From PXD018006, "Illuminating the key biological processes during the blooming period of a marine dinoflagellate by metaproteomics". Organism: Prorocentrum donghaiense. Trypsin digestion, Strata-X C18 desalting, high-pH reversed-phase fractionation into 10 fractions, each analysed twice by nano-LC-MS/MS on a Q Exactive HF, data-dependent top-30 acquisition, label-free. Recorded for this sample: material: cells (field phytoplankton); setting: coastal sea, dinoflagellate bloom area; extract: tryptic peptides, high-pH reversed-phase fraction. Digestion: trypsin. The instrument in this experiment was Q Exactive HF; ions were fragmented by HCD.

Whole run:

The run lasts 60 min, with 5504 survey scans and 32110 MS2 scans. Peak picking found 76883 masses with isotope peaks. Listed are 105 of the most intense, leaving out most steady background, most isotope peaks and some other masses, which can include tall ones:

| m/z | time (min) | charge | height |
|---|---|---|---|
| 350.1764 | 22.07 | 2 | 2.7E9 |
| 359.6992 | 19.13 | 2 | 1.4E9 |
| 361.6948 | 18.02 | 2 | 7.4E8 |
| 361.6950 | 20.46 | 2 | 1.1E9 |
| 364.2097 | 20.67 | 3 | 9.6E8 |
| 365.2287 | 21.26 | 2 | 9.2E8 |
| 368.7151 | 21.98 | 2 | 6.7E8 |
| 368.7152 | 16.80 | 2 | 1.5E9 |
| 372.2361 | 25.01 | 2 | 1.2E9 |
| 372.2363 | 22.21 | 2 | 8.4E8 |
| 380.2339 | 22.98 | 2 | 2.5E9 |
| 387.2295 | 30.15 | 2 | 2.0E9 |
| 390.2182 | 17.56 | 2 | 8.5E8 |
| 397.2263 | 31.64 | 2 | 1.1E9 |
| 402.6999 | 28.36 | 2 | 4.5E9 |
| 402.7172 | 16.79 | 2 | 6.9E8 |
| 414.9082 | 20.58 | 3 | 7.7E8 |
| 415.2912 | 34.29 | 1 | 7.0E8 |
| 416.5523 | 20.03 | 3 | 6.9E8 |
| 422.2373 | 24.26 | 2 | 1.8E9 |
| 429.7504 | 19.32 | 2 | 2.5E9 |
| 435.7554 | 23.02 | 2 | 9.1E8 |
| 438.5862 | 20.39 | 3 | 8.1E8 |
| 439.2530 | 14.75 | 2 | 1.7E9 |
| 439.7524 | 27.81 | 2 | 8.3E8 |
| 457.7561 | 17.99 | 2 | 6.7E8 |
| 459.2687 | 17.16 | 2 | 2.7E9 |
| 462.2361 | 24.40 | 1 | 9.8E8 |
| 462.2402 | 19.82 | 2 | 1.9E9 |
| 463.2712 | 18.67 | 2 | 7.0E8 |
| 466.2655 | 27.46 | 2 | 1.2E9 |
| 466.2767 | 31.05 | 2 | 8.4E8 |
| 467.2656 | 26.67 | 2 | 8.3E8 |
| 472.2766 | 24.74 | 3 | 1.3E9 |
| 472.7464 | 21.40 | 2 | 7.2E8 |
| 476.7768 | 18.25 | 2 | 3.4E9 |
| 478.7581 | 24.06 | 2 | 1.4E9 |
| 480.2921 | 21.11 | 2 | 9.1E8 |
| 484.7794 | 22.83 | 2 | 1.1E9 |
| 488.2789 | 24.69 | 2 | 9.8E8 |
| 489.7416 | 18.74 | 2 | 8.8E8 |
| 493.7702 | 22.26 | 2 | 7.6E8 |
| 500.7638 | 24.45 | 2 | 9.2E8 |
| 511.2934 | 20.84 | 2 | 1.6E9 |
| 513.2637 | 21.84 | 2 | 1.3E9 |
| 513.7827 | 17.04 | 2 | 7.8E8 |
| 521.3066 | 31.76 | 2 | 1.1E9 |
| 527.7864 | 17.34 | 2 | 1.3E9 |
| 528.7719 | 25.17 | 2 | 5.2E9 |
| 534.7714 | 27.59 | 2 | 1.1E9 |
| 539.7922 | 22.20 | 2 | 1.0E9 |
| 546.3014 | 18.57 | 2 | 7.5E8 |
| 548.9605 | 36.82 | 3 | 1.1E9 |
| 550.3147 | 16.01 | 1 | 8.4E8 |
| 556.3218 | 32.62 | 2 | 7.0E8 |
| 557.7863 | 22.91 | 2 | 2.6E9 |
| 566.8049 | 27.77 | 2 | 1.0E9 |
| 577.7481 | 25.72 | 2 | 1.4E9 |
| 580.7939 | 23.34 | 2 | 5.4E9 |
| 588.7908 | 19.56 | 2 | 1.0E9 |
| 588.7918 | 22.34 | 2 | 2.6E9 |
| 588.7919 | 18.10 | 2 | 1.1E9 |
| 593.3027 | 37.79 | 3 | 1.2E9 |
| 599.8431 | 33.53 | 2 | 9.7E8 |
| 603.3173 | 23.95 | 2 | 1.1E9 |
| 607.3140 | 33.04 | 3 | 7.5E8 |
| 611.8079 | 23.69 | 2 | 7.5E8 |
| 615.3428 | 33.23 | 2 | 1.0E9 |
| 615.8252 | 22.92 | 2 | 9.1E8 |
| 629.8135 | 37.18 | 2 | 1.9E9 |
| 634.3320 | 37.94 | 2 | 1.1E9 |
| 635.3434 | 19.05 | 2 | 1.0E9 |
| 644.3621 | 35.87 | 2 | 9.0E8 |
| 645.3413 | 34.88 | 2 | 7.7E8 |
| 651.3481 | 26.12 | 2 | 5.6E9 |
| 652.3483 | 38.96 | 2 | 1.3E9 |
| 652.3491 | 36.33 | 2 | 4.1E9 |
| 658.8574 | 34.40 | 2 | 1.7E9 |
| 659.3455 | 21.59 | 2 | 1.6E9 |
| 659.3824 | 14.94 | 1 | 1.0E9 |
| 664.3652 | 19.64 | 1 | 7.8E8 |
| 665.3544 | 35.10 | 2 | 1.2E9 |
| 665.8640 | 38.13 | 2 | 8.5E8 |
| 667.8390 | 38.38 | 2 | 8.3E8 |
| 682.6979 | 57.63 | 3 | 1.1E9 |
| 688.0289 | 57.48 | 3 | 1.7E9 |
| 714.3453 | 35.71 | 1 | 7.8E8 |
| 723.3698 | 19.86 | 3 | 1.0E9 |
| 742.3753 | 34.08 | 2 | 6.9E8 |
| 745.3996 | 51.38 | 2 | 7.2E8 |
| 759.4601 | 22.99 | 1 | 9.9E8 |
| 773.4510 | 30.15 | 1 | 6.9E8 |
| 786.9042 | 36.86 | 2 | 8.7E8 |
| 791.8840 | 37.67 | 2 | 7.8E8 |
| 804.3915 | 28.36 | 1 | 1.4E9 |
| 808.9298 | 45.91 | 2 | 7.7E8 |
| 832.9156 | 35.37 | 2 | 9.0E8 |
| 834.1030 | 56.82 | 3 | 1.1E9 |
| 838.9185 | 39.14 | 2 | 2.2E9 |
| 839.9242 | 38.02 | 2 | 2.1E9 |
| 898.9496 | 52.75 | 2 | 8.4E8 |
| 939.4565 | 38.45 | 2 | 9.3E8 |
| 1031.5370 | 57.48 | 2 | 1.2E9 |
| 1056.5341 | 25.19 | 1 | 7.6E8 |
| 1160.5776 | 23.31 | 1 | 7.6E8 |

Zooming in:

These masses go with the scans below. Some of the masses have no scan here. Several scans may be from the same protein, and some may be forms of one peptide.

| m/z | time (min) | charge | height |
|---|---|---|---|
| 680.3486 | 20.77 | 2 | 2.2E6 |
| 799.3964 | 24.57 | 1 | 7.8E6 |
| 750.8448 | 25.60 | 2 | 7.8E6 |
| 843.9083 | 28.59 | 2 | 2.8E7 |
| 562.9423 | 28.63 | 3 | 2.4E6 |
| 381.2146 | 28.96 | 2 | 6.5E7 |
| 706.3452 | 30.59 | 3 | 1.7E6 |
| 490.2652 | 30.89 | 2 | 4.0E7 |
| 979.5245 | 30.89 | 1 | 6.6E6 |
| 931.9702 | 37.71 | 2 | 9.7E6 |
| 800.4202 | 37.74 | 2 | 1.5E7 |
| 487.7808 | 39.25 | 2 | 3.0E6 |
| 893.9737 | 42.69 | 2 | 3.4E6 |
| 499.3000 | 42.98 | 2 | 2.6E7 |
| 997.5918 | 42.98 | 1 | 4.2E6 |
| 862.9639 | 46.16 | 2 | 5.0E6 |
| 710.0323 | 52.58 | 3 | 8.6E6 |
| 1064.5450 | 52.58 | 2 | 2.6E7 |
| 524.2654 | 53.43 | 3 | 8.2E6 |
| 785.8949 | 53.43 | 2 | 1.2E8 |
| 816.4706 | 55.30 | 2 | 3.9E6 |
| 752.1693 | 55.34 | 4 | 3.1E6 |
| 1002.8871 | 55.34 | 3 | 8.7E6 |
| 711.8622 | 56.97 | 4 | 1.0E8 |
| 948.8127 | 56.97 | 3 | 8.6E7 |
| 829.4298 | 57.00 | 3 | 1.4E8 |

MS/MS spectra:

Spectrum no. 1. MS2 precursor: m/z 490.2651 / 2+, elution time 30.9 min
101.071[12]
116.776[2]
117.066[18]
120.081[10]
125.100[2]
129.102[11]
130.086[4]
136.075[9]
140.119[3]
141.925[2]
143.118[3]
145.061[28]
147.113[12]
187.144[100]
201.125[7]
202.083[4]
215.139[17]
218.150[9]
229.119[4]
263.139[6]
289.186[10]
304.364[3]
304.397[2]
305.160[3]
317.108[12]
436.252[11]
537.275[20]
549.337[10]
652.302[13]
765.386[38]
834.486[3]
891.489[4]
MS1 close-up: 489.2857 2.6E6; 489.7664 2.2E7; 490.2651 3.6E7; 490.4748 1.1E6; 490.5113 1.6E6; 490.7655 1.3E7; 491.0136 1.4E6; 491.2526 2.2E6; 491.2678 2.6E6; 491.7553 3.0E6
Sequences that fit:
1. SGGDILFAAK via the M+1 peak (99%)
Protein: Opine dehydrogenase domain-containing protein (PCOR1329_LOCUS15745, A0ABN9QYK9, Prorocentrum cordatum)
Peak labels: [(117.066, "a2"), (120.081, "immonium F"), (129.102, "y1-H2O"), (130.086, "y1-NH3"), (145.061, "b2"), (147.113, "y1"), (201.125, "y2-NH3"), (202.083, "b3"), (218.150, "y2"), (289.186, "y3"), (317.108, "b4"), (436.252, "y4"), (549.337, "y5"), (891.489, "y9")]

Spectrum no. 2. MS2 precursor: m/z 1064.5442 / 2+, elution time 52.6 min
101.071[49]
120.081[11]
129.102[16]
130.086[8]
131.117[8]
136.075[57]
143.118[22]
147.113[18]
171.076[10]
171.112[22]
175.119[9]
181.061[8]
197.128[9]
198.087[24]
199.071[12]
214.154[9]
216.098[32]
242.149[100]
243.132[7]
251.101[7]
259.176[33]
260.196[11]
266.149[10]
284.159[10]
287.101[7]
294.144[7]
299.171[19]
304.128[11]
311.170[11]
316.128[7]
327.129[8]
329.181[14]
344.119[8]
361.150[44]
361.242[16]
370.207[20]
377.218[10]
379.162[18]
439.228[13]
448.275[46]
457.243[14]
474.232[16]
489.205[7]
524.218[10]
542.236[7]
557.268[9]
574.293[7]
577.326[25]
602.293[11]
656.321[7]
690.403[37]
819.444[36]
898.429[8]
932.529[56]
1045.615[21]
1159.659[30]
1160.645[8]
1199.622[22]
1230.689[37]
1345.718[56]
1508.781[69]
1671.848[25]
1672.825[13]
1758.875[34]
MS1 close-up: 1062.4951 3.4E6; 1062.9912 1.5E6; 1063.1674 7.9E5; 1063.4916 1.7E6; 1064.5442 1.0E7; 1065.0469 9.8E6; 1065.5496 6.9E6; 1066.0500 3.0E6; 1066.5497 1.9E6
Sequences that fit:
1. AGIQSYYDANILELESTIK (99%)
Protein: AAA+ ATPase domain-containing protein (PCOR1329_LOCUS61818, A0ABN9VZQ6, Prorocentrum cordatum)
Peak labels: [(101.071, "a2"), (129.102, "y1-H2O"), (130.086, "y1-NH3"), (136.075, "immonium Y"), (143.118, "int. GI-CO"), (147.113, "y1"), (171.112, "int. GI"), (198.087, "int. QS-H2O"), (214.154, "a3"), (216.098, "int. QS"), (242.149, "b3"), (243.132, "int. LE"), (251.101, "int. SY"), (260.196, "y2"), (299.171, "int. GIQ"), (311.170, "int. IQS-H2O"), (329.181, "int. IQS"), (361.150, "int. QSY-H2O"), (361.242, "y3"), (370.207, "b4"), (379.162, "int. QSY"), (439.228, "b5-H2O"), (448.275, "y4"), (457.243, "b5"), (602.293, "b6-H2O"), (690.403, "y6"), (819.444, "y7"), (932.529, "y8"), (1045.615, "y9"), (1159.659, "y10"), (1230.689, "y11"), (1345.718, "y12"), (1508.781, "y13"), (1671.848, "y14"), (1758.875, "y15")]

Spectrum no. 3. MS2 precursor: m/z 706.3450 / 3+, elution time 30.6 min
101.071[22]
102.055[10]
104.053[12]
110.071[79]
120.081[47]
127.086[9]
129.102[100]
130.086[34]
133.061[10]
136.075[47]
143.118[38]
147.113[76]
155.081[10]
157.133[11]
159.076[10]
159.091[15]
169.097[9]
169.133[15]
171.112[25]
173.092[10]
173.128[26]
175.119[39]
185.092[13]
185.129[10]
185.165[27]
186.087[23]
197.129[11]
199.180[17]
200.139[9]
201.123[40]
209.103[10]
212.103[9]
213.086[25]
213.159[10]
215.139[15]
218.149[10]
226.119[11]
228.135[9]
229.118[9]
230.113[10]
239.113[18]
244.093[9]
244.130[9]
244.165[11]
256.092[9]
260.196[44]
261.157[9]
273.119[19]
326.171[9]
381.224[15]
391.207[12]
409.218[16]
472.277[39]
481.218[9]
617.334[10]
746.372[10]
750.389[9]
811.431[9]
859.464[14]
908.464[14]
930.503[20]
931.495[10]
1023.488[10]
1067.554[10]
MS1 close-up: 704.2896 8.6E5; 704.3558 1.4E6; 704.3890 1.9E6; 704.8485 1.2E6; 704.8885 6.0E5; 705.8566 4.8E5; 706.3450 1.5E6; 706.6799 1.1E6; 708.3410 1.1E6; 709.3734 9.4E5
Sequences that fit:
1. GLTHPMKQEADGTFMPDLK via the M+1 peak (90%)
Protein: Opine dehydrogenase domain-containing protein (PCOR1329_LOCUS15745, A0ABN9QYK9, Prorocentrum cordatum)
Peak labels: [(101.071, "immonium Q"), (102.055, "immonium E"), (104.053, "immonium M"), (110.071, "immonium H"), (120.081, "immonium F"), (129.102, "y1-H2O"), (130.086, "y1-NH3"), (143.118, "a2"), (147.113, "y1"), (171.112, "b2"), (244.093, "int. ADG"), (244.165, "a3"), (260.196, "y2"), (326.171, "int. PDL"), (381.224, "a4"), (391.207, "b4-H2O"), (409.218, "b4"), (472.277, "y4"), (750.389, "y6"), (908.464, "y8"), (1023.488, "y9")]

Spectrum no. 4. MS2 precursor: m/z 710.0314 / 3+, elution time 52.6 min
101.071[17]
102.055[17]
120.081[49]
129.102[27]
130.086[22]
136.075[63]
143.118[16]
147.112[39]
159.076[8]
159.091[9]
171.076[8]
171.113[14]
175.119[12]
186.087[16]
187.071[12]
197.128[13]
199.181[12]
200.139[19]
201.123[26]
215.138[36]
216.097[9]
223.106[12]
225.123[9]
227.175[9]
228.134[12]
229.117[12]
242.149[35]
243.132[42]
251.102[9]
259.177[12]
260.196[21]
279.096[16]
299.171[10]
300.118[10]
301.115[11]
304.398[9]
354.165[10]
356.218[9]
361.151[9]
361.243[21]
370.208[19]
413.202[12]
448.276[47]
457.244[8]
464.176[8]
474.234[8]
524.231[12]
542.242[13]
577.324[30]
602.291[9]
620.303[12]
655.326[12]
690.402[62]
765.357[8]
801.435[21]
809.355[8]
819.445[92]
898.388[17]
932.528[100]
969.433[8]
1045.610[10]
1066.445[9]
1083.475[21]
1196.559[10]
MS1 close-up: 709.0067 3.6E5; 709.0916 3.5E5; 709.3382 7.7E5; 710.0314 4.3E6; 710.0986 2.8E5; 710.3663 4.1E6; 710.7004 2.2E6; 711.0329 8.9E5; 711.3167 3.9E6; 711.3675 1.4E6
Same neutral mass as scan 2, in a different charge state and at about the same time. Recurring here: that scan's y1, y2, y3, y4, y6, y7, y8 and y9.
Sequences that fit:
1. AGIQSYYDANILELESTIK (99%)
Protein: AAA+ ATPase domain-containing protein (PCOR1329_LOCUS61818, A0ABN9VZQ6, Prorocentrum cordatum)
Peak labels: [(101.071, "a2"), (102.055, "immonium E"), (129.102, "y1-H2O"), (130.086, "y1-NH3"), (136.075, "immonium Y"), (143.118, "int. GI-CO"), (147.112, "y1"), (159.076, "int. DA-CO"), (171.113, "int. GI"), (186.087, "int. AN"), (187.071, "int. DA"), (197.128, "int. TI-H2O"), (199.181, "int. IL-CO"), (200.139, "int. NI-CO"), (215.138, "int. TI"), (216.097, "int. QS"), (223.106, "int. SY-CO"), (225.123, "int. LE-H2O"), (227.175, "int. IL"), (228.134, "int. NI"), (242.149, "b3"), (243.132, "int. LE"), (251.102, "int. SY"), (260.196, "y2"), (279.096, "int. YD"), (299.171, "int. GIQ"), (301.115, "int. DAN"), (356.218, "int. ILE"), (361.243, "y3"), (370.208, "b4"), (448.276, "y4"), (457.244, "b5"), (464.176, "int. YDAN"), (577.324, "y5"), (602.291, "b6-H2O"), (620.303, "b6"), (690.402, "y6"), (765.357, "b7-H2O"), (801.435, "y7-H2O"), (819.445, "y7"), (898.388, "b8"), (932.528, "y8"), (969.433, "b9"), (1045.610, "y9"), (1066.445, "b10-NH3"), (1083.475, "b10"), (1196.559, "b11")]

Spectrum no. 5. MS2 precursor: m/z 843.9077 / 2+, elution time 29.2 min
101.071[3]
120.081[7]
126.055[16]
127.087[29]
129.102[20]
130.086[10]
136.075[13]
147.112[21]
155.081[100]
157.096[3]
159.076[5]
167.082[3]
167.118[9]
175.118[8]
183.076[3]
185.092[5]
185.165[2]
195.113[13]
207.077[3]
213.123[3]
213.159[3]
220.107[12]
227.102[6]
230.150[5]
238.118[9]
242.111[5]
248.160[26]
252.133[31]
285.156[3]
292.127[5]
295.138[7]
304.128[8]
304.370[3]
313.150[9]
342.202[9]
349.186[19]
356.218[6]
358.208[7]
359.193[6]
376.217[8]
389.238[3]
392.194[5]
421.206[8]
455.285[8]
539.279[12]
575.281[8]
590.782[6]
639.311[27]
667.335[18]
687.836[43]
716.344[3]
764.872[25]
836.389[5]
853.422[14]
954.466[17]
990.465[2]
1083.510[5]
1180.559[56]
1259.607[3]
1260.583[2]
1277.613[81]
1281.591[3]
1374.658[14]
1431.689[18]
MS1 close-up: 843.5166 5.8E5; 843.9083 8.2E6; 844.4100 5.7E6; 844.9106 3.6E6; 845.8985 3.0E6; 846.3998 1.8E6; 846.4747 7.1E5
Sequences that fit:
1. ASPGPPPETWGAYQTK (99%)
Protein: Uncharacterized protein (PCOR1329_LOCUS59054, A0ABN9VL37, Prorocentrum cordatum)
Peak labels: [(101.071, "immonium Q"), (127.087, "int. PG-CO"), (129.102, "y1-H2O"), (130.086, "y1-NH3"), (136.075, "immonium Y"), (147.112, "y1"), (155.081, "int. PG"), (157.096, "int. SP-CO"), (159.076, "b2"), (167.082, "int. SP-H2O"), (167.118, "int. PP-CO"), (185.092, "int. SP"), (195.113, "int. PP"), (227.102, "int. PE"), (230.150, "y2-H2O"), (238.118, "b3-H2O"), (242.111, "int. SPG"), (248.160, "y2"), (252.133, "int. PGP"), (285.156, "a4"), (292.127, "int. YQ"), (295.138, "b4-H2O"), (313.150, "b4"), (349.186, "int. PGPP"), (358.208, "y3-H2O"), (359.193, "y3-NH3"), (376.217, "y3"), (392.194, "b5-H2O"), (421.206, "int. PPPE"), (539.279, "y4"), (575.281, "int. PGPPPE"), (590.782, "y10++"), (639.311, "y11++"), (667.335, "y6"), (687.836, "y12++"), (716.344, "y13++"), (764.872, "y14++"), (836.389, "y7-NH3"), (853.422, "y7"), (954.466, "y8"), (1083.510, "y9"), (1180.559, "y10"), (1259.607, "y11-H2O"), (1260.583, "y11-NH3"), (1277.613, "y11"), (1374.658, "y12"), (1431.689, "y13")]

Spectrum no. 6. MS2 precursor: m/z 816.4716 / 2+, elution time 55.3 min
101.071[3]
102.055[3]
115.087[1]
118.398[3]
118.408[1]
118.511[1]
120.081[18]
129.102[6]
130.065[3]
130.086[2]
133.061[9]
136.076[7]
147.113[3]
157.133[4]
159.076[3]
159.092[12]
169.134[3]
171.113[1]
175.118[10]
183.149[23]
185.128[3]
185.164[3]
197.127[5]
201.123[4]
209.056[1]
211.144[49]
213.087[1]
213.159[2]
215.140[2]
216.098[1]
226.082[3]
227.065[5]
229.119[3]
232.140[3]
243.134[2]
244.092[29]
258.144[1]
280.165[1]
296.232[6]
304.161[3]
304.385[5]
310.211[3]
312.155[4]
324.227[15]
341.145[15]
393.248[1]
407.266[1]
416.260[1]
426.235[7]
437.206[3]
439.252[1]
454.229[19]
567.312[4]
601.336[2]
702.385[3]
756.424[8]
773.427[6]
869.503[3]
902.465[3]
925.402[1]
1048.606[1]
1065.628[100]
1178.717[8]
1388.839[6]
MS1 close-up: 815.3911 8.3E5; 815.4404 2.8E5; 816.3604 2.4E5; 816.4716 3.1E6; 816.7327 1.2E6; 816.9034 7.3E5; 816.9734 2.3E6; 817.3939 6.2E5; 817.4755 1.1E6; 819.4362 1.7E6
Sequences that fit:
1. DQPLIPVLPLLEER (99%)
Protein: Exocyst complex component Sec8 (PCOR1329_LOCUS32712, A0ABN9SUI2, Prorocentrum cordatum)
Peak labels: [(101.071, "immonium Q"), (102.055, "immonium E"), (169.134, "int. PV-CO"), (175.118, "y1"), (183.149, "int. PL-CO"), (185.164, "int. VL-CO"), (197.127, "int. PV"), (211.144, "int. PL"), (213.159, "int. VL"), (215.140, "int. LE-CO"), (216.098, "a2"), (226.082, "b2-H2O"), (227.065, "b2-NH3"), (243.134, "int. LE"), (244.092, "b2"), (304.161, "y2"), (310.211, "int. IPV"), (324.227, "int. PLI"), (341.145, "b3"), (407.266, "int. PVLP"), (426.235, "a4"), (437.206, "b4-NH3"), (454.229, "b4"), (567.312, "b5"), (756.424, "y6"), (869.503, "y7"), (1048.606, "y9-NH3"), (1065.628, "y9"), (1178.717, "y10"), (1388.839, "y12")]

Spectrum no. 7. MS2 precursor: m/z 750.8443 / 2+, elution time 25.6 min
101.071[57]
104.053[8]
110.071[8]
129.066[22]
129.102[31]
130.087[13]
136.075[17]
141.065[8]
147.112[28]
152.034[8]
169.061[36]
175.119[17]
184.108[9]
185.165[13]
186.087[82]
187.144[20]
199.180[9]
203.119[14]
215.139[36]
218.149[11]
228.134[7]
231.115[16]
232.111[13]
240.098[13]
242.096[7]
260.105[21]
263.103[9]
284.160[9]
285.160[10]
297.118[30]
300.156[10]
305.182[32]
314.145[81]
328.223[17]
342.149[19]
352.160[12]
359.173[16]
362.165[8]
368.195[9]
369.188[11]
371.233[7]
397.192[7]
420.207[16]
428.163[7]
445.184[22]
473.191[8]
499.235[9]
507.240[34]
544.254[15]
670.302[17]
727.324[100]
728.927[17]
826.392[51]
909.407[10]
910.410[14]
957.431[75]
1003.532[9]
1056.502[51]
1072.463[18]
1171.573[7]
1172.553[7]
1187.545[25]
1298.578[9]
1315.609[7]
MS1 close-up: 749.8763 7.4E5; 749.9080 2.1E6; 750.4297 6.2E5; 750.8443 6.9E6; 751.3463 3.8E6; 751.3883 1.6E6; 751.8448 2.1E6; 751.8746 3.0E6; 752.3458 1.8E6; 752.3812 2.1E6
Sequences that fit:
1. GQQMVMVGYSDSAK (99%)
Protein: phosphoenolpyruvate carboxylase (PCOR1329_LOCUS59042, A0ABN9VP32, Prorocentrum cordatum)
Peak labels: [(101.071, "immonium Q"), (104.053, "immonium M"), (129.102, "y1-H2O"), (130.087, "y1-NH3"), (136.075, "immonium Y"), (147.112, "y1"), (169.061, "b2-NH3"), (186.087, "b2"), (203.119, "int. MV-CO"), (218.149, "y2"), (231.115, "int. MV"), (232.111, "int. QM-CO"), (260.105, "int. QM"), (297.118, "b3-NH3"), (305.182, "y3"), (314.145, "b3"), (359.173, "int. QMV"), (420.207, "y4"), (428.163, "b4-NH3"), (445.184, "b4"), (507.240, "y5"), (544.254, "b5"), (670.302, "y6"), (727.324, "y7"), (826.392, "y8"), (957.431, "y9"), (1056.502, "y10"), (1187.545, "y11"), (1298.578, "y12-NH3"), (1315.609, "y12")]

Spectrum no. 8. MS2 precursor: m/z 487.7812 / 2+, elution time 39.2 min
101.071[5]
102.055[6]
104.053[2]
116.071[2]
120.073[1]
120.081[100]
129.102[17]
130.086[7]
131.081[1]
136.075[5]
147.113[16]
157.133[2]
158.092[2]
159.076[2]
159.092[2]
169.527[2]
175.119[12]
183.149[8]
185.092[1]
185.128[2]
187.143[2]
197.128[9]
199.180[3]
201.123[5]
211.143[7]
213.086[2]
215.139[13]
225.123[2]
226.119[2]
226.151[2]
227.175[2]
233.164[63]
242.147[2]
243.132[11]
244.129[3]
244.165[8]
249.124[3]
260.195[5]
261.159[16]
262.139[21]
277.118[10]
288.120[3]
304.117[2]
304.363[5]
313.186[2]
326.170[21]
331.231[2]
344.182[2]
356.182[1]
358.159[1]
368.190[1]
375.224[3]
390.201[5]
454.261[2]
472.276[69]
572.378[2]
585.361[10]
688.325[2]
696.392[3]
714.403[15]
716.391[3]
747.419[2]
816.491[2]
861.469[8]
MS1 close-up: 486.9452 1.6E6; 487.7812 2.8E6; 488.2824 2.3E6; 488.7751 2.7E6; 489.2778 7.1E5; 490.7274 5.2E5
Sequences that fit:
1. LFEIPLDK (99%)
Protein: Exocyst complex component Sec8 (PCOR1329_LOCUS32712, A0ABN9SUI2, Prorocentrum cordatum)
Peak labels: [(102.055, "immonium E"), (120.081, "immonium F"), (129.102, "y1-H2O"), (130.086, "y1-NH3"), (147.113, "y1"), (183.149, "int. IP-CO"), (211.143, "int. IP"), (215.139, "int. EI-CO"), (225.123, "int. EI-H2O"), (233.164, "a2"), (243.132, "int. EI"), (244.129, "y2-H2O"), (249.124, "int. FE-CO"), (261.159, "b2"), (262.139, "y2"), (277.118, "int. FE"), (326.170, "int. PLD"), (375.224, "y3"), (390.201, "b3"), (454.261, "y4-H2O"), (472.276, "y4"), (585.361, "y5"), (696.392, "y6-H2O"), (714.403, "y6"), (861.469, "y7")]

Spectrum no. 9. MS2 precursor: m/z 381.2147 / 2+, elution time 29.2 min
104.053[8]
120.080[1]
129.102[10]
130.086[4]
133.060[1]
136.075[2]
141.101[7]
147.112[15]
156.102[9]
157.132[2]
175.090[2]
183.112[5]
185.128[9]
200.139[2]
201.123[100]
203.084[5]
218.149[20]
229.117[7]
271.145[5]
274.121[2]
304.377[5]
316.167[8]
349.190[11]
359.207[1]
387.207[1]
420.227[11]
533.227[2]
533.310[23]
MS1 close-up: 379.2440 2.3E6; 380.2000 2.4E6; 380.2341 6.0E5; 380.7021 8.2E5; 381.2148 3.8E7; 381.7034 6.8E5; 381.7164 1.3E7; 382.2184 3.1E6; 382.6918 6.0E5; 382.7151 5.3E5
Sequences that fit:
1. DILAMAK (80%)
2. other (20%)
Protein: Uncharacterized protein (PCOR1329_LOCUS59054, A0ABN9VL37, Prorocentrum cordatum), if the peptide is right
Peak labels: [(104.053, "immonium M"), (129.102, "y1-H2O"), (130.086, "y1-NH3"), (147.112, "y1"), (157.132, "int. LA-CO"), (175.090, "int. AM-CO"), (185.128, "int. LA"), (200.139, "y2-H2O"), (201.123, "a2"), (203.084, "int. AM"), (218.149, "y2"), (229.117, "b2"), (274.121, "int. AMA"), (316.167, "int. LAM"), (349.190, "y3"), (387.207, "int. LAMA"), (420.227, "y4"), (533.310, "y5")]

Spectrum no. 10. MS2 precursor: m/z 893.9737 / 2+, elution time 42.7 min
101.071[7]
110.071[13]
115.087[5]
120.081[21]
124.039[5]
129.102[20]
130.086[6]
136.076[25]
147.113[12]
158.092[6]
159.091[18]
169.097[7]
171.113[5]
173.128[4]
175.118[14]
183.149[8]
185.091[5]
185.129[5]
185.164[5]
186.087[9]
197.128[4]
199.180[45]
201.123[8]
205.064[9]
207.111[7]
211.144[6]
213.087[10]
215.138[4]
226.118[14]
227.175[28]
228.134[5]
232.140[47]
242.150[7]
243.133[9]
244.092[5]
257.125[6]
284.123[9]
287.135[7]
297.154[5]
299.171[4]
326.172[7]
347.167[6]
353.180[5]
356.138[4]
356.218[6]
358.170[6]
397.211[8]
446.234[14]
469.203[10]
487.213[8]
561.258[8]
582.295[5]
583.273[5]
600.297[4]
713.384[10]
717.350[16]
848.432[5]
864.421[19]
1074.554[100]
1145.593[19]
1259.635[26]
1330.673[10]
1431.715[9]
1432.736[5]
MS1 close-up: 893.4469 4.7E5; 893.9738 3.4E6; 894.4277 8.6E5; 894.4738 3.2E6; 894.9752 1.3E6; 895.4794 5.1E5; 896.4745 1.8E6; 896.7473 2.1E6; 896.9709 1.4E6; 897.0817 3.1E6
Sequences that fit:
1. LIETANAPIFGVDVDGR (99%)
Protein: histidine kinase (PCOR1329_LOCUS78083, A0ABN9XRG6, Prorocentrum cordatum)
Peak labels: [(120.081, "immonium F"), (158.092, "y1-NH3"), (169.097, "int. AP"), (175.118, "y1"), (183.149, "int. PI-CO"), (186.087, "int. AN"), (199.180, "a2"), (211.144, "int. PI"), (215.138, "int. IE-CO"), (227.175, "b2"), (232.140, "y2"), (243.133, "int. IE"), (257.125, "int. ANA"), (287.135, "int. TAN"), (347.167, "y3"), (356.218, "b3"), (358.170, "int. TANA"), (446.234, "y4"), (561.258, "y5"), (713.384, "b7"), (717.350, "y7"), (864.421, "y8"), (1074.554, "y10"), (1145.593, "y11"), (1259.635, "y12"), (1330.673, "y13"), (1431.715, "y14")]

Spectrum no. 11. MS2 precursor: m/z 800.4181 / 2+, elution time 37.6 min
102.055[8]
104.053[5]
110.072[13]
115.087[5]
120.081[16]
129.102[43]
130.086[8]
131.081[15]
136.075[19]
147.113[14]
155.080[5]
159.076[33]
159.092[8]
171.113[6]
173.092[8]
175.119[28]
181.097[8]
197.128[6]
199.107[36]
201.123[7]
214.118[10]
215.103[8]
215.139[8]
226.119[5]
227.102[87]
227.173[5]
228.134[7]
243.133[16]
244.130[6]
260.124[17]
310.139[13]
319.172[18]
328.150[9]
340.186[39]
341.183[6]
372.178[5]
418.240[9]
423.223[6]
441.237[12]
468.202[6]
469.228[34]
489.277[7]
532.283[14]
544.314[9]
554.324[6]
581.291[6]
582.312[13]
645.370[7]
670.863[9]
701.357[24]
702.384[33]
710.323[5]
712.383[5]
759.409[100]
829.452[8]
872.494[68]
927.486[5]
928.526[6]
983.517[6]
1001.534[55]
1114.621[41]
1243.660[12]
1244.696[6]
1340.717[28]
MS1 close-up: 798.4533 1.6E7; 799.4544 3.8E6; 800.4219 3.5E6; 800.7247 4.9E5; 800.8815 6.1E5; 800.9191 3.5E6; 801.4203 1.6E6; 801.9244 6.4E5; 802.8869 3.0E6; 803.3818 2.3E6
Sequences that fit:
1. SATPELELGGLNVGSR (99%)
Protein: phosphoenolpyruvate carboxylase (PCOR1329_LOCUS59042, A0ABN9VP32, Prorocentrum cordatum)
Peak labels: [(102.055, "immonium E"), (131.081, "a2"), (155.080, "int. AT-H2O"), (159.076, "b2"), (171.113, "int. LG"), (173.092, "int. AT"), (175.119, "y1"), (181.097, "int. TP-H2O"), (199.107, "int. TP"), (214.118, "int. NV"), (215.139, "int. EL-CO"), (226.119, "int. VGS-H2O"), (227.102, "int. PE"), (228.134, "int. LN"), (243.133, "int. EL"), (244.130, "int. VGS"), (260.124, "b3"), (310.139, "int. TPE-H2O"), (319.172, "y3"), (328.150, "int. TPE"), (340.186, "int. PEL"), (372.178, "int. ELE"), (418.240, "y4"), (441.237, "int. TPEL"), (469.228, "int. PELE"), (532.283, "y5"), (581.291, "b6-H2O"), (582.312, "int. PELEL"), (645.370, "y6"), (670.863, "y13++"), (702.384, "y7"), (712.383, "y14-H2O++"), (759.409, "y8"), (872.494, "y9"), (983.517, "y10-H2O"), (1001.534, "y10"), (1114.621, "y11"), (1243.660, "y12"), (1340.717, "y13")]

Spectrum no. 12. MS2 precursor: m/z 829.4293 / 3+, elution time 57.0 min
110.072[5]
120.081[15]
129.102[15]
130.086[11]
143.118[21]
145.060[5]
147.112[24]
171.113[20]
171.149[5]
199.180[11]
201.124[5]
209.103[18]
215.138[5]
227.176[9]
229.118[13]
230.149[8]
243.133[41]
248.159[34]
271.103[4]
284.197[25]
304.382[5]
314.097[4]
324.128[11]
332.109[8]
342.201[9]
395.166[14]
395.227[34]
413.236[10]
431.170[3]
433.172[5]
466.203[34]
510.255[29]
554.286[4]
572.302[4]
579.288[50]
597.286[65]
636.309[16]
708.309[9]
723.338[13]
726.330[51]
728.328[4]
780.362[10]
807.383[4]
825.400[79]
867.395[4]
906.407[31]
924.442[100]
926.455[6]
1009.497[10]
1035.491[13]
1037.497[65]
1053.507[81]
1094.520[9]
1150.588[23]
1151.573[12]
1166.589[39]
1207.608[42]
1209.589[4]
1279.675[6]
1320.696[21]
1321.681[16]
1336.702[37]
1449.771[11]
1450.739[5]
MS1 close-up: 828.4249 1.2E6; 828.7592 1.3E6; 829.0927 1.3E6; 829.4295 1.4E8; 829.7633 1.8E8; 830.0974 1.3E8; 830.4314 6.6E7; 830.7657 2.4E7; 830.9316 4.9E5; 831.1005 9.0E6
Sequences that fit:
1. AHDAALGSGSGIIGLLEVVESDFTK (99%)
Protein: Uncharacterized protein (PCOR1329_LOCUS50303, A0ABN9UR51, Prorocentrum cordatum)
Peak labels: [(110.072, "immonium H"), (120.081, "immonium F"), (129.102, "y1-H2O"), (130.086, "y1-NH3"), (143.118, "int. LG-CO"), (145.060, "int. GS"), (147.112, "y1"), (171.113, "int. LG"), (199.180, "int. II-CO"), (201.124, "int. EV-CO"), (209.103, "b2"), (215.138, "int. LE-CO"), (227.176, "int. II"), (229.118, "int. EV"), (230.149, "y2-H2O"), (243.133, "int. LE"), (248.159, "y2"), (284.197, "int. GII"), (314.097, "int. ESD-H2O"), (324.128, "b3"), (332.109, "int. ESD"), (342.201, "int. LEV"), (395.166, "b4"), (395.227, "y3"), (413.236, "int. GLLE"), (466.203, "b5"), (510.255, "y4"), (579.288, "b6"), (597.286, "y5"), (636.309, "b7"), (723.338, "b8"), (726.330, "y6"), (780.362, "b9"), (807.383, "y7-H2O"), (825.400, "y7"), (867.395, "b10"), (906.407, "b11-H2O"), (1009.497, "a12"), (1035.491, "y9-H2O"), (1037.497, "b12"), (1053.507, "y9"), (1150.588, "b13"), (1166.589, "y10"), (1207.608, "b14"), (1279.675, "y11"), (1320.696, "b15"), (1336.702, "y12"), (1449.771, "y13")]

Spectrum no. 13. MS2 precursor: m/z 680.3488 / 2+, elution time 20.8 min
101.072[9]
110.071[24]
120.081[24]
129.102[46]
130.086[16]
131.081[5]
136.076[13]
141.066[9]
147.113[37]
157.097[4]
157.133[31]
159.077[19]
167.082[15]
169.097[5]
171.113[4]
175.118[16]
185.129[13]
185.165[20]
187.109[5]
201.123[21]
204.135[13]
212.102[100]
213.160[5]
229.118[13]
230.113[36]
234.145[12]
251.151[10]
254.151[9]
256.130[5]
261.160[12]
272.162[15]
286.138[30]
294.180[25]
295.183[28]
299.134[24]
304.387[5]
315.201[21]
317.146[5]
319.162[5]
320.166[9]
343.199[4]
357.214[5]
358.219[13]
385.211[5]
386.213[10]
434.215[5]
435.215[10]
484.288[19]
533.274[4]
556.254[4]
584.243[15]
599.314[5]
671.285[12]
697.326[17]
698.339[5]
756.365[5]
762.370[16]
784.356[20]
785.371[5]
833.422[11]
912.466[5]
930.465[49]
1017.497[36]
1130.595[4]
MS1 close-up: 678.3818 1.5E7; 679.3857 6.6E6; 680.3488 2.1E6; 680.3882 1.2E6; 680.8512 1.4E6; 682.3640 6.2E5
Sequences that fit:
1. ASAISPAYDHISK (99%)
Protein: Uncharacterized protein (PCOR1329_LOCUS5544, A0ABN9PSQ9, Prorocentrum cordatum)
Peak labels: [(110.071, "immonium H"), (129.102, "y1-H2O"), (130.086, "y1-NH3"), (131.081, "a2"), (136.076, "immonium Y"), (141.066, "b2-H2O"), (147.113, "y1"), (157.133, "int. AI-CO"), (159.077, "b2"), (169.097, "int. PA"), (185.129, "int. AI"), (201.123, "int. IS"), (212.102, "b3-H2O"), (230.113, "b3"), (234.145, "y2"), (251.151, "int. HI"), (254.151, "int. SAI-H2O"), (256.130, "int. SPA"), (272.162, "int. SAI"), (315.201, "a4"), (343.199, "b4"), (484.288, "y4"), (584.243, "int. PAYDH"), (599.314, "y5"), (697.326, "int. PAYDHI"), (762.370, "y6"), (833.422, "y7"), (912.466, "y8-H2O"), (930.465, "y8"), (1017.497, "y9"), (1130.595, "y10")]

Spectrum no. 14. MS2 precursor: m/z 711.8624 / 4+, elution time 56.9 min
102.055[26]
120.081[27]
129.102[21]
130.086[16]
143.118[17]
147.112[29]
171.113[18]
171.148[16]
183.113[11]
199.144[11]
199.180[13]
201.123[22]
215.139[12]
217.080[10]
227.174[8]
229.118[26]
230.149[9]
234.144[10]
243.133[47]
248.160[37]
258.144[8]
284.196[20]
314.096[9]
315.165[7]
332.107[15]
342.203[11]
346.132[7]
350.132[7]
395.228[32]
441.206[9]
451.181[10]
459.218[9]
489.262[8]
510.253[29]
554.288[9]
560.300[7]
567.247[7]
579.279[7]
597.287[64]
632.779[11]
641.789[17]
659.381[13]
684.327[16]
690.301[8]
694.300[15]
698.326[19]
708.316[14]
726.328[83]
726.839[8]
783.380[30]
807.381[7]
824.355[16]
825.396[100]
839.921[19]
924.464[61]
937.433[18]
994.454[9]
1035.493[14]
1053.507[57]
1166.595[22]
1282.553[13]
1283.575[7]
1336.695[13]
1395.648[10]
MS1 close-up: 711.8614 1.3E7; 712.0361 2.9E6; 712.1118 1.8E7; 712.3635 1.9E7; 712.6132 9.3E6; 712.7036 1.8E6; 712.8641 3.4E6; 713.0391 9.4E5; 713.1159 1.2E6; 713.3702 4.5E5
Against scan 12, this peptide measures about 358.15 Da heavier. Recurring here: that scan's y3, y4, y5, y6, y7, y9, y10 and y12. Moved by the same mass: scan 12's b2 to 567.247 (b5 here), b5 to 824.355 (b8 here), b6 to 937.433 (b9 here), b7 to 994.454 (b10 here), b12 to 1395.648 (b15 here).
Sequences that fit:
1. DDKAHDAALGSGSGIIGLLEVVESDFTK (99%)
Protein: Uncharacterized protein (PCOR1329_LOCUS50303, A0ABN9UR51, Prorocentrum cordatum)
Peak labels: [(102.055, "immonium E"), (120.081, "immonium F"), (129.102, "y1-H2O"), (130.086, "y1-NH3"), (143.118, "int. LG-CO"), (147.112, "y1"), (171.113, "int. LG"), (171.148, "int. VV-CO"), (199.144, "int. VV"), (199.180, "int. II-CO"), (201.123, "int. EV-CO"), (215.139, "int. LE-CO"), (217.080, "int. ES"), (227.174, "int. II"), (229.118, "int. EV"), (230.149, "y2-H2O"), (243.133, "int. LE"), (248.160, "y2"), (258.144, "int. LGS"), (284.196, "int. GII"), (314.096, "int. ESD-H2O"), (315.165, "int. DKA"), (332.107, "int. ESD"), (342.203, "int. LEV"), (350.132, "int. SDF"), (395.228, "y3"), (451.181, "int. SDFT"), (510.253, "y4"), (567.247, "b5"), (579.279, "y5-H2O"), (597.287, "y5"), (632.779, "b14-H2O++"), (641.789, "b14++"), (698.326, "b15++"), (708.316, "y6-H2O"), (726.328, "y6"), (783.380, "b17++"), (807.381, "y7-H2O"), (824.355, "b8"), (825.396, "y7"), (839.921, "b18++"), (924.464, "y8"), (937.433, "b9"), (994.454, "b10"), (1035.493, "y9-H2O"), (1053.507, "y9"), (1166.595, "y10"), (1282.553, "b14"), (1336.695, "y12"), (1395.648, "b15")]

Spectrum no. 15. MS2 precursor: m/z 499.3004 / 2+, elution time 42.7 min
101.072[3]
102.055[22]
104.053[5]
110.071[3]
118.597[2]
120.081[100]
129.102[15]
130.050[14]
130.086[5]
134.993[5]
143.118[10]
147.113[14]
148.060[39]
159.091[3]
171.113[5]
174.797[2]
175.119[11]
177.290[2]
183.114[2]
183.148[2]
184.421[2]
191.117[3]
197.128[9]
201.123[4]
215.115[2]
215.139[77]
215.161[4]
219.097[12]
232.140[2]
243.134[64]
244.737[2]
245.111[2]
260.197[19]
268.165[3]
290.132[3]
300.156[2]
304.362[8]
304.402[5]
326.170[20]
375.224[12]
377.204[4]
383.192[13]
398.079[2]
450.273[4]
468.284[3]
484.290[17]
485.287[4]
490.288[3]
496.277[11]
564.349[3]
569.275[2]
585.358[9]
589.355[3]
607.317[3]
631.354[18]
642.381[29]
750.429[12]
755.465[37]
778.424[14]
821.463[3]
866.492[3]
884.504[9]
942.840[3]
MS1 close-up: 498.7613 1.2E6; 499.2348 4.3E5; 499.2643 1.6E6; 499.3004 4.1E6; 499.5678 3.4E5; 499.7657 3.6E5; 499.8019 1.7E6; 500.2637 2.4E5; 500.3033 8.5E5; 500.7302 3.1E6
Sequences that fit:
1. IELGPLDLK (99%)
Protein: proline--tRNA ligase (PCOR1329_LOCUS45645, A0ABN9U7X3, Prorocentrum cordatum)
Peak labels: [(102.055, "immonium E"), (129.102, "y1-H2O"), (130.086, "y1-NH3"), (147.113, "y1"), (215.139, "a2"), (243.134, "b2"), (260.197, "y2"), (268.165, "int. LGP"), (300.156, "int. ELG"), (326.170, "int. PLD"), (375.224, "y3"), (383.192, "int. GPLD"), (585.358, "y5"), (642.381, "y6"), (755.465, "y7"), (866.492, "y8-H2O"), (884.504, "y8")]

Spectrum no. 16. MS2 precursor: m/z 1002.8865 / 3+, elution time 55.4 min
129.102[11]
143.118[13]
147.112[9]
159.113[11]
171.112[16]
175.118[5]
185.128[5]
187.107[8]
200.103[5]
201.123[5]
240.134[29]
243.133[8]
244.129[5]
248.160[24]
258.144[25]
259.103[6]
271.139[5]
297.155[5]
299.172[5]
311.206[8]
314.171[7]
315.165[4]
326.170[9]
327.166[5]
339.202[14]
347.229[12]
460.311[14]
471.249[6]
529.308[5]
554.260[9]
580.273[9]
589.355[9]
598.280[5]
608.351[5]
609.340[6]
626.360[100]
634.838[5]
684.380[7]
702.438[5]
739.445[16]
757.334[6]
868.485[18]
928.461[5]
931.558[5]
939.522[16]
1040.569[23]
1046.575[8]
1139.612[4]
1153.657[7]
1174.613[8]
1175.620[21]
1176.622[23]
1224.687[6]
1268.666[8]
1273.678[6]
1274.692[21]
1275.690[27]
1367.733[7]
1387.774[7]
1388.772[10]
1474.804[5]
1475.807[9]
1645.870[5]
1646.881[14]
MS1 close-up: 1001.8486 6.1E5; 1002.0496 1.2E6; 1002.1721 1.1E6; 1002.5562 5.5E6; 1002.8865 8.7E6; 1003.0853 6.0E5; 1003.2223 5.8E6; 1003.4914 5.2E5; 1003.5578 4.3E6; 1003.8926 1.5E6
Sequences that fit:
1. LAELGLAKDEVEVLETAALTAELPPGSLR via the M+1 peak (99%)
Protein: phosphoenolpyruvate carboxylase (PCOR1329_LOCUS59042, A0ABN9VP32, Prorocentrum cordatum)
Peak labels: [(175.118, "y1"), (185.128, "b2"), (240.134, "int. GSL-H2O"), (244.129, "int. TAA"), (258.144, "int. GSL"), (314.171, "b3"), (315.165, "int. AKD"), (529.308, "y5"), (608.351, "y6-H2O"), (609.340, "y6-NH3"), (626.360, "y6"), (634.838, "b12++"), (684.380, "b13++"), (739.445, "y7"), (868.485, "y8"), (939.522, "y9"), (1040.569, "b10"), (1139.612, "b11"), (1153.657, "y11"), (1224.687, "y12"), (1268.666, "b12"), (1367.733, "b13")]

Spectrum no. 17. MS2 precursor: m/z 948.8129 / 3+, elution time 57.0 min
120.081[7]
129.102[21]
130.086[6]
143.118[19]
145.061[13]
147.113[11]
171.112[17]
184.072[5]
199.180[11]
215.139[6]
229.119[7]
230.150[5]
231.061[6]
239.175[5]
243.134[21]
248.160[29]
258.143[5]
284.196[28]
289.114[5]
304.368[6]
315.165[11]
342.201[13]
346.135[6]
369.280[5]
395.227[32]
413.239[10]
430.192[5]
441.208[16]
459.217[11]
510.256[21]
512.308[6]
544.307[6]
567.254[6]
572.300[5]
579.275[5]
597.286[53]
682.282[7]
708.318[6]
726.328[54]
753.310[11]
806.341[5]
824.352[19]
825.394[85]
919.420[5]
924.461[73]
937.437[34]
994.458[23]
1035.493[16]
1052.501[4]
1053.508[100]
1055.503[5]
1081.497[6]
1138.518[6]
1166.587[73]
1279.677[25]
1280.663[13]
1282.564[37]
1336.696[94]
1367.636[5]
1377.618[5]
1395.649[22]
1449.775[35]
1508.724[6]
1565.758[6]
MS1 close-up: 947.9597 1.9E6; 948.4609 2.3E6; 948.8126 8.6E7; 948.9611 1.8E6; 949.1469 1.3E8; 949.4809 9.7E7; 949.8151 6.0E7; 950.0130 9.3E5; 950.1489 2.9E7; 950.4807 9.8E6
The same neutral mass as scan 14, at another charge and at about the same time. Shared peaks include scan 14's y4, y5, y6, y7, y8, y9, y10 and y12.
Sequences that fit:
1. DDKAHDAALGSGSGIIGLLEVVESDFTK (99%)
Protein: Uncharacterized protein (PCOR1329_LOCUS50303, A0ABN9UR51, Prorocentrum cordatum)
Peak labels: [(120.081, "immonium F"), (129.102, "y1-H2O"), (130.086, "y1-NH3"), (143.118, "int. LG-CO"), (145.061, "int. GS"), (147.113, "y1"), (171.112, "int. LG"), (215.139, "int. LE-CO"), (229.119, "int. EV"), (230.150, "y2-H2O"), (231.061, "b2"), (243.134, "int. LE"), (248.160, "y2"), (258.143, "int. LGS"), (284.196, "int. GII"), (289.114, "int. GSGS"), (315.165, "int. DKA"), (342.201, "int. LEV"), (395.227, "y3"), (413.239, "int. GLLE"), (430.192, "b4"), (510.256, "y4"), (567.254, "b5"), (579.275, "y5-H2O"), (597.286, "y5"), (682.282, "b6"), (708.318, "y6-H2O"), (726.328, "y6"), (753.310, "b7"), (806.341, "b8-H2O"), (824.352, "b8"), (825.394, "y7"), (919.420, "b9-H2O"), (924.461, "y8"), (937.437, "b9"), (994.458, "b10"), (1035.493, "y9-H2O"), (1053.508, "y9"), (1081.497, "b11"), (1138.518, "b12"), (1166.587, "y10"), (1279.677, "y11"), (1282.564, "b14"), (1336.696, "y12"), (1395.649, "b15"), (1449.775, "y13"), (1508.724, "b16"), (1565.758, "b17")]

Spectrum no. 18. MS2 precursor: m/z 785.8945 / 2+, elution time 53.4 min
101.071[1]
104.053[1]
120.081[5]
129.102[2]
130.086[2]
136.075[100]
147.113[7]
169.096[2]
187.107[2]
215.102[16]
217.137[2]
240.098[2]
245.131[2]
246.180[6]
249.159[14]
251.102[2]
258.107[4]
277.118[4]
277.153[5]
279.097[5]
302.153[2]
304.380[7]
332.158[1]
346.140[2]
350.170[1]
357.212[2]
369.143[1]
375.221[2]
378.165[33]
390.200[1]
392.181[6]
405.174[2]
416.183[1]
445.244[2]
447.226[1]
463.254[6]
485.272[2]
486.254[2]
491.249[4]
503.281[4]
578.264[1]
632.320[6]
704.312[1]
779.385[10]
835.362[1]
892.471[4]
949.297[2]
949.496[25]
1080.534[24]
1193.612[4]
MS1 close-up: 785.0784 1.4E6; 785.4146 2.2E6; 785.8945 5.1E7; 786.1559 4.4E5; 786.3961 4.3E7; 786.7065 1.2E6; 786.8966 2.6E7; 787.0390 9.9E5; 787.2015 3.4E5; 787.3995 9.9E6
Sequences that fit:
1. VDYIMGLFEQEVK (99%)
Protein: 60S ribosomal protein L3 (PCOR1329_LOCUS8019, A0ABN9Q1V9, Prorocentrum cordatum)
Peak labels: [(101.071, "immonium Q"), (104.053, "immonium M"), (120.081, "immonium F"), (129.102, "y1-H2O"), (130.086, "y1-NH3"), (136.075, "immonium Y"), (147.113, "y1"), (187.107, "a2"), (215.102, "b2"), (217.137, "int. IM-CO"), (240.098, "int. EQ-H2O"), (245.131, "int. IM"), (246.180, "y2"), (249.159, "int. YI-CO"), (251.102, "int. DY-CO"), (258.107, "int. EQ"), (277.118, "int. FE"), (277.153, "int. YI"), (279.097, "int. DY"), (302.153, "int. IMG"), (350.170, "a3"), (357.212, "y3-H2O"), (375.221, "y3"), (378.165, "b3"), (390.200, "y6++"), (392.181, "int. DYI"), (405.174, "int. FEQ"), (463.254, "a4"), (485.272, "y4-H2O"), (486.254, "y4-NH3"), (491.249, "b4"), (503.281, "y4"), (632.320, "y5"), (779.385, "y6"), (892.471, "y7"), (949.496, "y8"), (1080.534, "y9"), (1193.612, "y10")]

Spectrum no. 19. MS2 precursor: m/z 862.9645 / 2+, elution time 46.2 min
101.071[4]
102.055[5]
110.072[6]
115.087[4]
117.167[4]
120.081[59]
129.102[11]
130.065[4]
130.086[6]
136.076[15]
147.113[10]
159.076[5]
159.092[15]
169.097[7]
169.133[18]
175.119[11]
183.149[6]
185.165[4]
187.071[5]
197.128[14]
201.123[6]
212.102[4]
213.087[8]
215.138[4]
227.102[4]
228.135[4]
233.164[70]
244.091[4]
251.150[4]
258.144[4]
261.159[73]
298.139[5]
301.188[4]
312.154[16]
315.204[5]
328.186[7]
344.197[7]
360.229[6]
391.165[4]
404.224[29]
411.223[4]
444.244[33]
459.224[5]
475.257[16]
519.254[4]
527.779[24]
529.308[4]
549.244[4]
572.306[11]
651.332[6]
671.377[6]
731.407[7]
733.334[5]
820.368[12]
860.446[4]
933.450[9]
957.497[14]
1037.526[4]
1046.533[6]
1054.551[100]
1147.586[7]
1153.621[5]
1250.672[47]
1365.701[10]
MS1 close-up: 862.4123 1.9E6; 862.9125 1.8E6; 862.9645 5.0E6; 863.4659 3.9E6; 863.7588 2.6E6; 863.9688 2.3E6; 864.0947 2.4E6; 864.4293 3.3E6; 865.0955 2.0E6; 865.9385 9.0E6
Sequences that fit: no confident match

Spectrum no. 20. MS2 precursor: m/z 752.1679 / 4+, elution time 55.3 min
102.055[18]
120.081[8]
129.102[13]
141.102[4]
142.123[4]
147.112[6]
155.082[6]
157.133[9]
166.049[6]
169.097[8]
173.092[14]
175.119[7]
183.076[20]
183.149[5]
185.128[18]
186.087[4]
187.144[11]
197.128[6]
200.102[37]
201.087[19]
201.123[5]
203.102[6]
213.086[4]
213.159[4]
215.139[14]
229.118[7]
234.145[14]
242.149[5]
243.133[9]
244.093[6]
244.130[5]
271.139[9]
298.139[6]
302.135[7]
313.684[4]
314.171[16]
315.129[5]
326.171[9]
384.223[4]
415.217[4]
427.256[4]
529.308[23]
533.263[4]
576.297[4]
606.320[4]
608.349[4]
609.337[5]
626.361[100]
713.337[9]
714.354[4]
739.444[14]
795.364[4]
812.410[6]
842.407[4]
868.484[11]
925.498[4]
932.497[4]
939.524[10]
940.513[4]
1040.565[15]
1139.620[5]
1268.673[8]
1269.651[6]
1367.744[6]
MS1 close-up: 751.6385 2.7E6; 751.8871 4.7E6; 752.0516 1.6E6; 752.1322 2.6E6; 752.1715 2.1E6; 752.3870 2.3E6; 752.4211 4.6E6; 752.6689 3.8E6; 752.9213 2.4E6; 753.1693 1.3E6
Sequences that fit:
1. LAELGLAKDEVEVLETAALTAELPPGSLR (90%)
Protein: phosphoenolpyruvate carboxylase (PCOR1329_LOCUS59042, A0ABN9VP32, Prorocentrum cordatum)
Peak labels: [(102.055, "immonium E"), (155.082, "int. PG"), (157.133, "a2"), (173.092, "int. TA"), (175.119, "y1"), (183.076, "int. AE-H2O"), (185.128, "b2"), (187.144, "int. LT-CO"), (197.128, "int. LT-H2O"), (201.087, "int. AE"), (201.123, "int. SL"), (213.159, "int. VL"), (215.139, "int. LT"), (229.118, "int. EV"), (242.149, "int. GLA"), (243.133, "int. EL"), (244.130, "int. KD"), (302.135, "int. ETA"), (313.684, "y6++"), (314.171, "b3"), (415.217, "int. LETA"), (427.256, "b4"), (529.308, "y5"), (608.349, "y6-H2O"), (609.337, "y6-NH3"), (626.361, "y6"), (739.444, "y7"), (868.484, "y8"), (925.498, "y18-NH3++"), (939.524, "y9"), (1040.565, "b10"), (1139.620, "b11"), (1268.673, "b12"), (1367.744, "b13")]

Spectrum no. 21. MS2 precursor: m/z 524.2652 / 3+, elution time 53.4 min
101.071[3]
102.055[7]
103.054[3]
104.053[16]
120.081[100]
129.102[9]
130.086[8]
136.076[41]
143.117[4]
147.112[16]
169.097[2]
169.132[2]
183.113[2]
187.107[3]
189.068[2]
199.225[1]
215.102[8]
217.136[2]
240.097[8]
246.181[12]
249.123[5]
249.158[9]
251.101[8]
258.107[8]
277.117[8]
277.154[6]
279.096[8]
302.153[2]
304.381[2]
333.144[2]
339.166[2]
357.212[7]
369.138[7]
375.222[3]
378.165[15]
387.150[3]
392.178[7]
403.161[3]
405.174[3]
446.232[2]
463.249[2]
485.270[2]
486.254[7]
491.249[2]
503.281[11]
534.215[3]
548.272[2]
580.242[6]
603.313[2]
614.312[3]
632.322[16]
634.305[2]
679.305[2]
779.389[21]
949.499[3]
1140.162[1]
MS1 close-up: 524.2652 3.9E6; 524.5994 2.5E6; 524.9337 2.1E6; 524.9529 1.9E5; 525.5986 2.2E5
The same neutral mass as scan 18, at another charge and at about the same time. The peaks in common include that scan's b4, y1, y2, y3, y4, y5, y6 and y8.
Sequences that fit:
1. VDYIMGLFEQEVK (99%)
Protein: 60S ribosomal protein L3 (PCOR1329_LOCUS8019, A0ABN9Q1V9, Prorocentrum cordatum)
Peak labels: [(101.071, "immonium Q"), (102.055, "immonium E"), (104.053, "immonium M"), (120.081, "immonium F"), (129.102, "y1-H2O"), (130.086, "y1-NH3"), (136.076, "immonium Y"), (147.112, "y1"), (187.107, "a2"), (189.068, "int. MG"), (215.102, "b2"), (240.097, "int. EQ-H2O"), (246.181, "y2"), (249.123, "int. FE-CO"), (249.158, "int. YI-CO"), (251.101, "int. DY-CO"), (258.107, "int. EQ"), (277.117, "int. FE"), (277.154, "int. YI"), (279.096, "int. DY"), (302.153, "int. IMG"), (357.212, "y3-H2O"), (369.138, "int. EQE-H2O"), (375.222, "y3"), (378.165, "b3"), (387.150, "int. EQE"), (392.178, "int. DYI"), (405.174, "int. FEQ"), (485.270, "y4-H2O"), (486.254, "y4-NH3"), (491.249, "b4"), (503.281, "y4"), (534.215, "int. FEQE"), (614.312, "y5-H2O"), (632.322, "y5"), (679.305, "b6"), (779.389, "y6"), (949.499, "y8")]

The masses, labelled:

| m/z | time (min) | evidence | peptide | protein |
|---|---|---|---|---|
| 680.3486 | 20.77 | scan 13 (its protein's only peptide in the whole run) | ASAISPAYDHISK | Uncharacterized protein (A0ABN9PSQ9) (rests on one peptide) |
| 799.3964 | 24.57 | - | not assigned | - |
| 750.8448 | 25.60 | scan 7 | GQQMVMVGYSDSAK | phosphoenolpyruvate carboxylase (A0ABN9VP32) |
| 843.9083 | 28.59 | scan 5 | ASPGPPPETWGAYQTK | Uncharacterized protein (A0ABN9VL37) |
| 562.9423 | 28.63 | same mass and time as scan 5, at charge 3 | ASPGPPPETWGAYQTK | Uncharacterized protein (A0ABN9VL37) |
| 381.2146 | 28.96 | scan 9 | DILAMAK (uncertain) | Uncharacterized protein (A0ABN9VL37), if the peptide is right |
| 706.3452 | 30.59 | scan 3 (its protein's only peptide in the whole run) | GLTHPMKQEADGTFMPDLK via the M+1 peak | Opine dehydrogenase domain-containing protein (A0ABN9QYK9) (rests on one peptide) |
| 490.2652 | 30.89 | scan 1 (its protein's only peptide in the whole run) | SGGDILFAAK via the M+1 peak | Opine dehydrogenase domain-containing protein (A0ABN9QYK9) (rests on one peptide) |
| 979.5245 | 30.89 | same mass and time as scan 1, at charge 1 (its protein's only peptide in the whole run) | SGGDILFAAK via the M+1 peak | Opine dehydrogenase domain-containing protein (A0ABN9QYK9) (rests on one peptide) |
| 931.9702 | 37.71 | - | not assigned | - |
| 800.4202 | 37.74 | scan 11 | SATPELELGGLNVGSR | phosphoenolpyruvate carboxylase (A0ABN9VP32) |
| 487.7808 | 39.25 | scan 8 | LFEIPLDK | Exocyst complex component Sec8 (A0ABN9SUI2) |
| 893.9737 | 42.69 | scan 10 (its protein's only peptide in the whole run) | LIETANAPIFGVDVDGR | histidine kinase (A0ABN9XRG6) (rests on one peptide) |
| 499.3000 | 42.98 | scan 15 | IELGPLDLK | proline--tRNA ligase (A0ABN9U7X3) |
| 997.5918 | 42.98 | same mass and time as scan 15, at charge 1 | IELGPLDLK | proline--tRNA ligase (A0ABN9U7X3) |
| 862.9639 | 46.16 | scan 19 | not assigned | - |
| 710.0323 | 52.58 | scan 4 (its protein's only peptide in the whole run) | AGIQSYYDANILELESTIK | AAA+ ATPase domain-containing protein (A0ABN9VZQ6) (rests on one peptide) |
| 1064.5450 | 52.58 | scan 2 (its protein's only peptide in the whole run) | AGIQSYYDANILELESTIK | AAA+ ATPase domain-containing protein (A0ABN9VZQ6) (rests on one peptide) |
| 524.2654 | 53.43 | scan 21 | VDYIMGLFEQEVK | 60S ribosomal protein L3 (A0ABN9Q1V9) |
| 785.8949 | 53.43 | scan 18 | VDYIMGLFEQEVK | 60S ribosomal protein L3 (A0ABN9Q1V9) |
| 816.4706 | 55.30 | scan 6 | DQPLIPVLPLLEER | Exocyst complex component Sec8 (A0ABN9SUI2) |
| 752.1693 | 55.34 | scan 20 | LAELGLAKDEVEVLETAALTAELPPGSLR | phosphoenolpyruvate carboxylase (A0ABN9VP32) |
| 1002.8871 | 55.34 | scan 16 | LAELGLAKDEVEVLETAALTAELPPGSLR via the M+1 peak | phosphoenolpyruvate carboxylase (A0ABN9VP32) |
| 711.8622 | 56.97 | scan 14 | DDKAHDAALGSGSGIIGLLEVVESDFTK | Uncharacterized protein (A0ABN9UR51) |
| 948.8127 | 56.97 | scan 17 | DDKAHDAALGSGSGIIGLLEVVESDFTK | Uncharacterized protein (A0ABN9UR51) |
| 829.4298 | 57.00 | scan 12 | AHDAALGSGSGIIGLLEVVESDFTK | Uncharacterized protein (A0ABN9UR51) |

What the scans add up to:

- Scans 1 and 3: 2 peptides of Opine dehydrogenase domain-containing protein (PCOR1329_LOCUS15745, A0ABN9QYK9, Prorocentrum cordatum). These scans cover residues 5-14 and 193-211 of its 478 residues.
- Scans 6 and 8: 2 peptides of Exocyst complex component Sec8 (PCOR1329_LOCUS32712, A0ABN9SUI2, Prorocentrum cordatum). These scans cover residues 250-257 and 268-281 of its 871 residues.
- Scans 7, 11, 16 and 20: 3 peptides of phosphoenolpyruvate carboxylase (PCOR1329_LOCUS59042, A0ABN9VP32, Prorocentrum cordatum). These scans cover residues 531-559, 622-635 and 774-789 of its 981 residues.
- Scans 12, 14 and 17: 2 peptides of Uncharacterized protein (PCOR1329_LOCUS50303, A0ABN9UR51, Prorocentrum cordatum). These scans cover residues 524-551 of its 679 residues.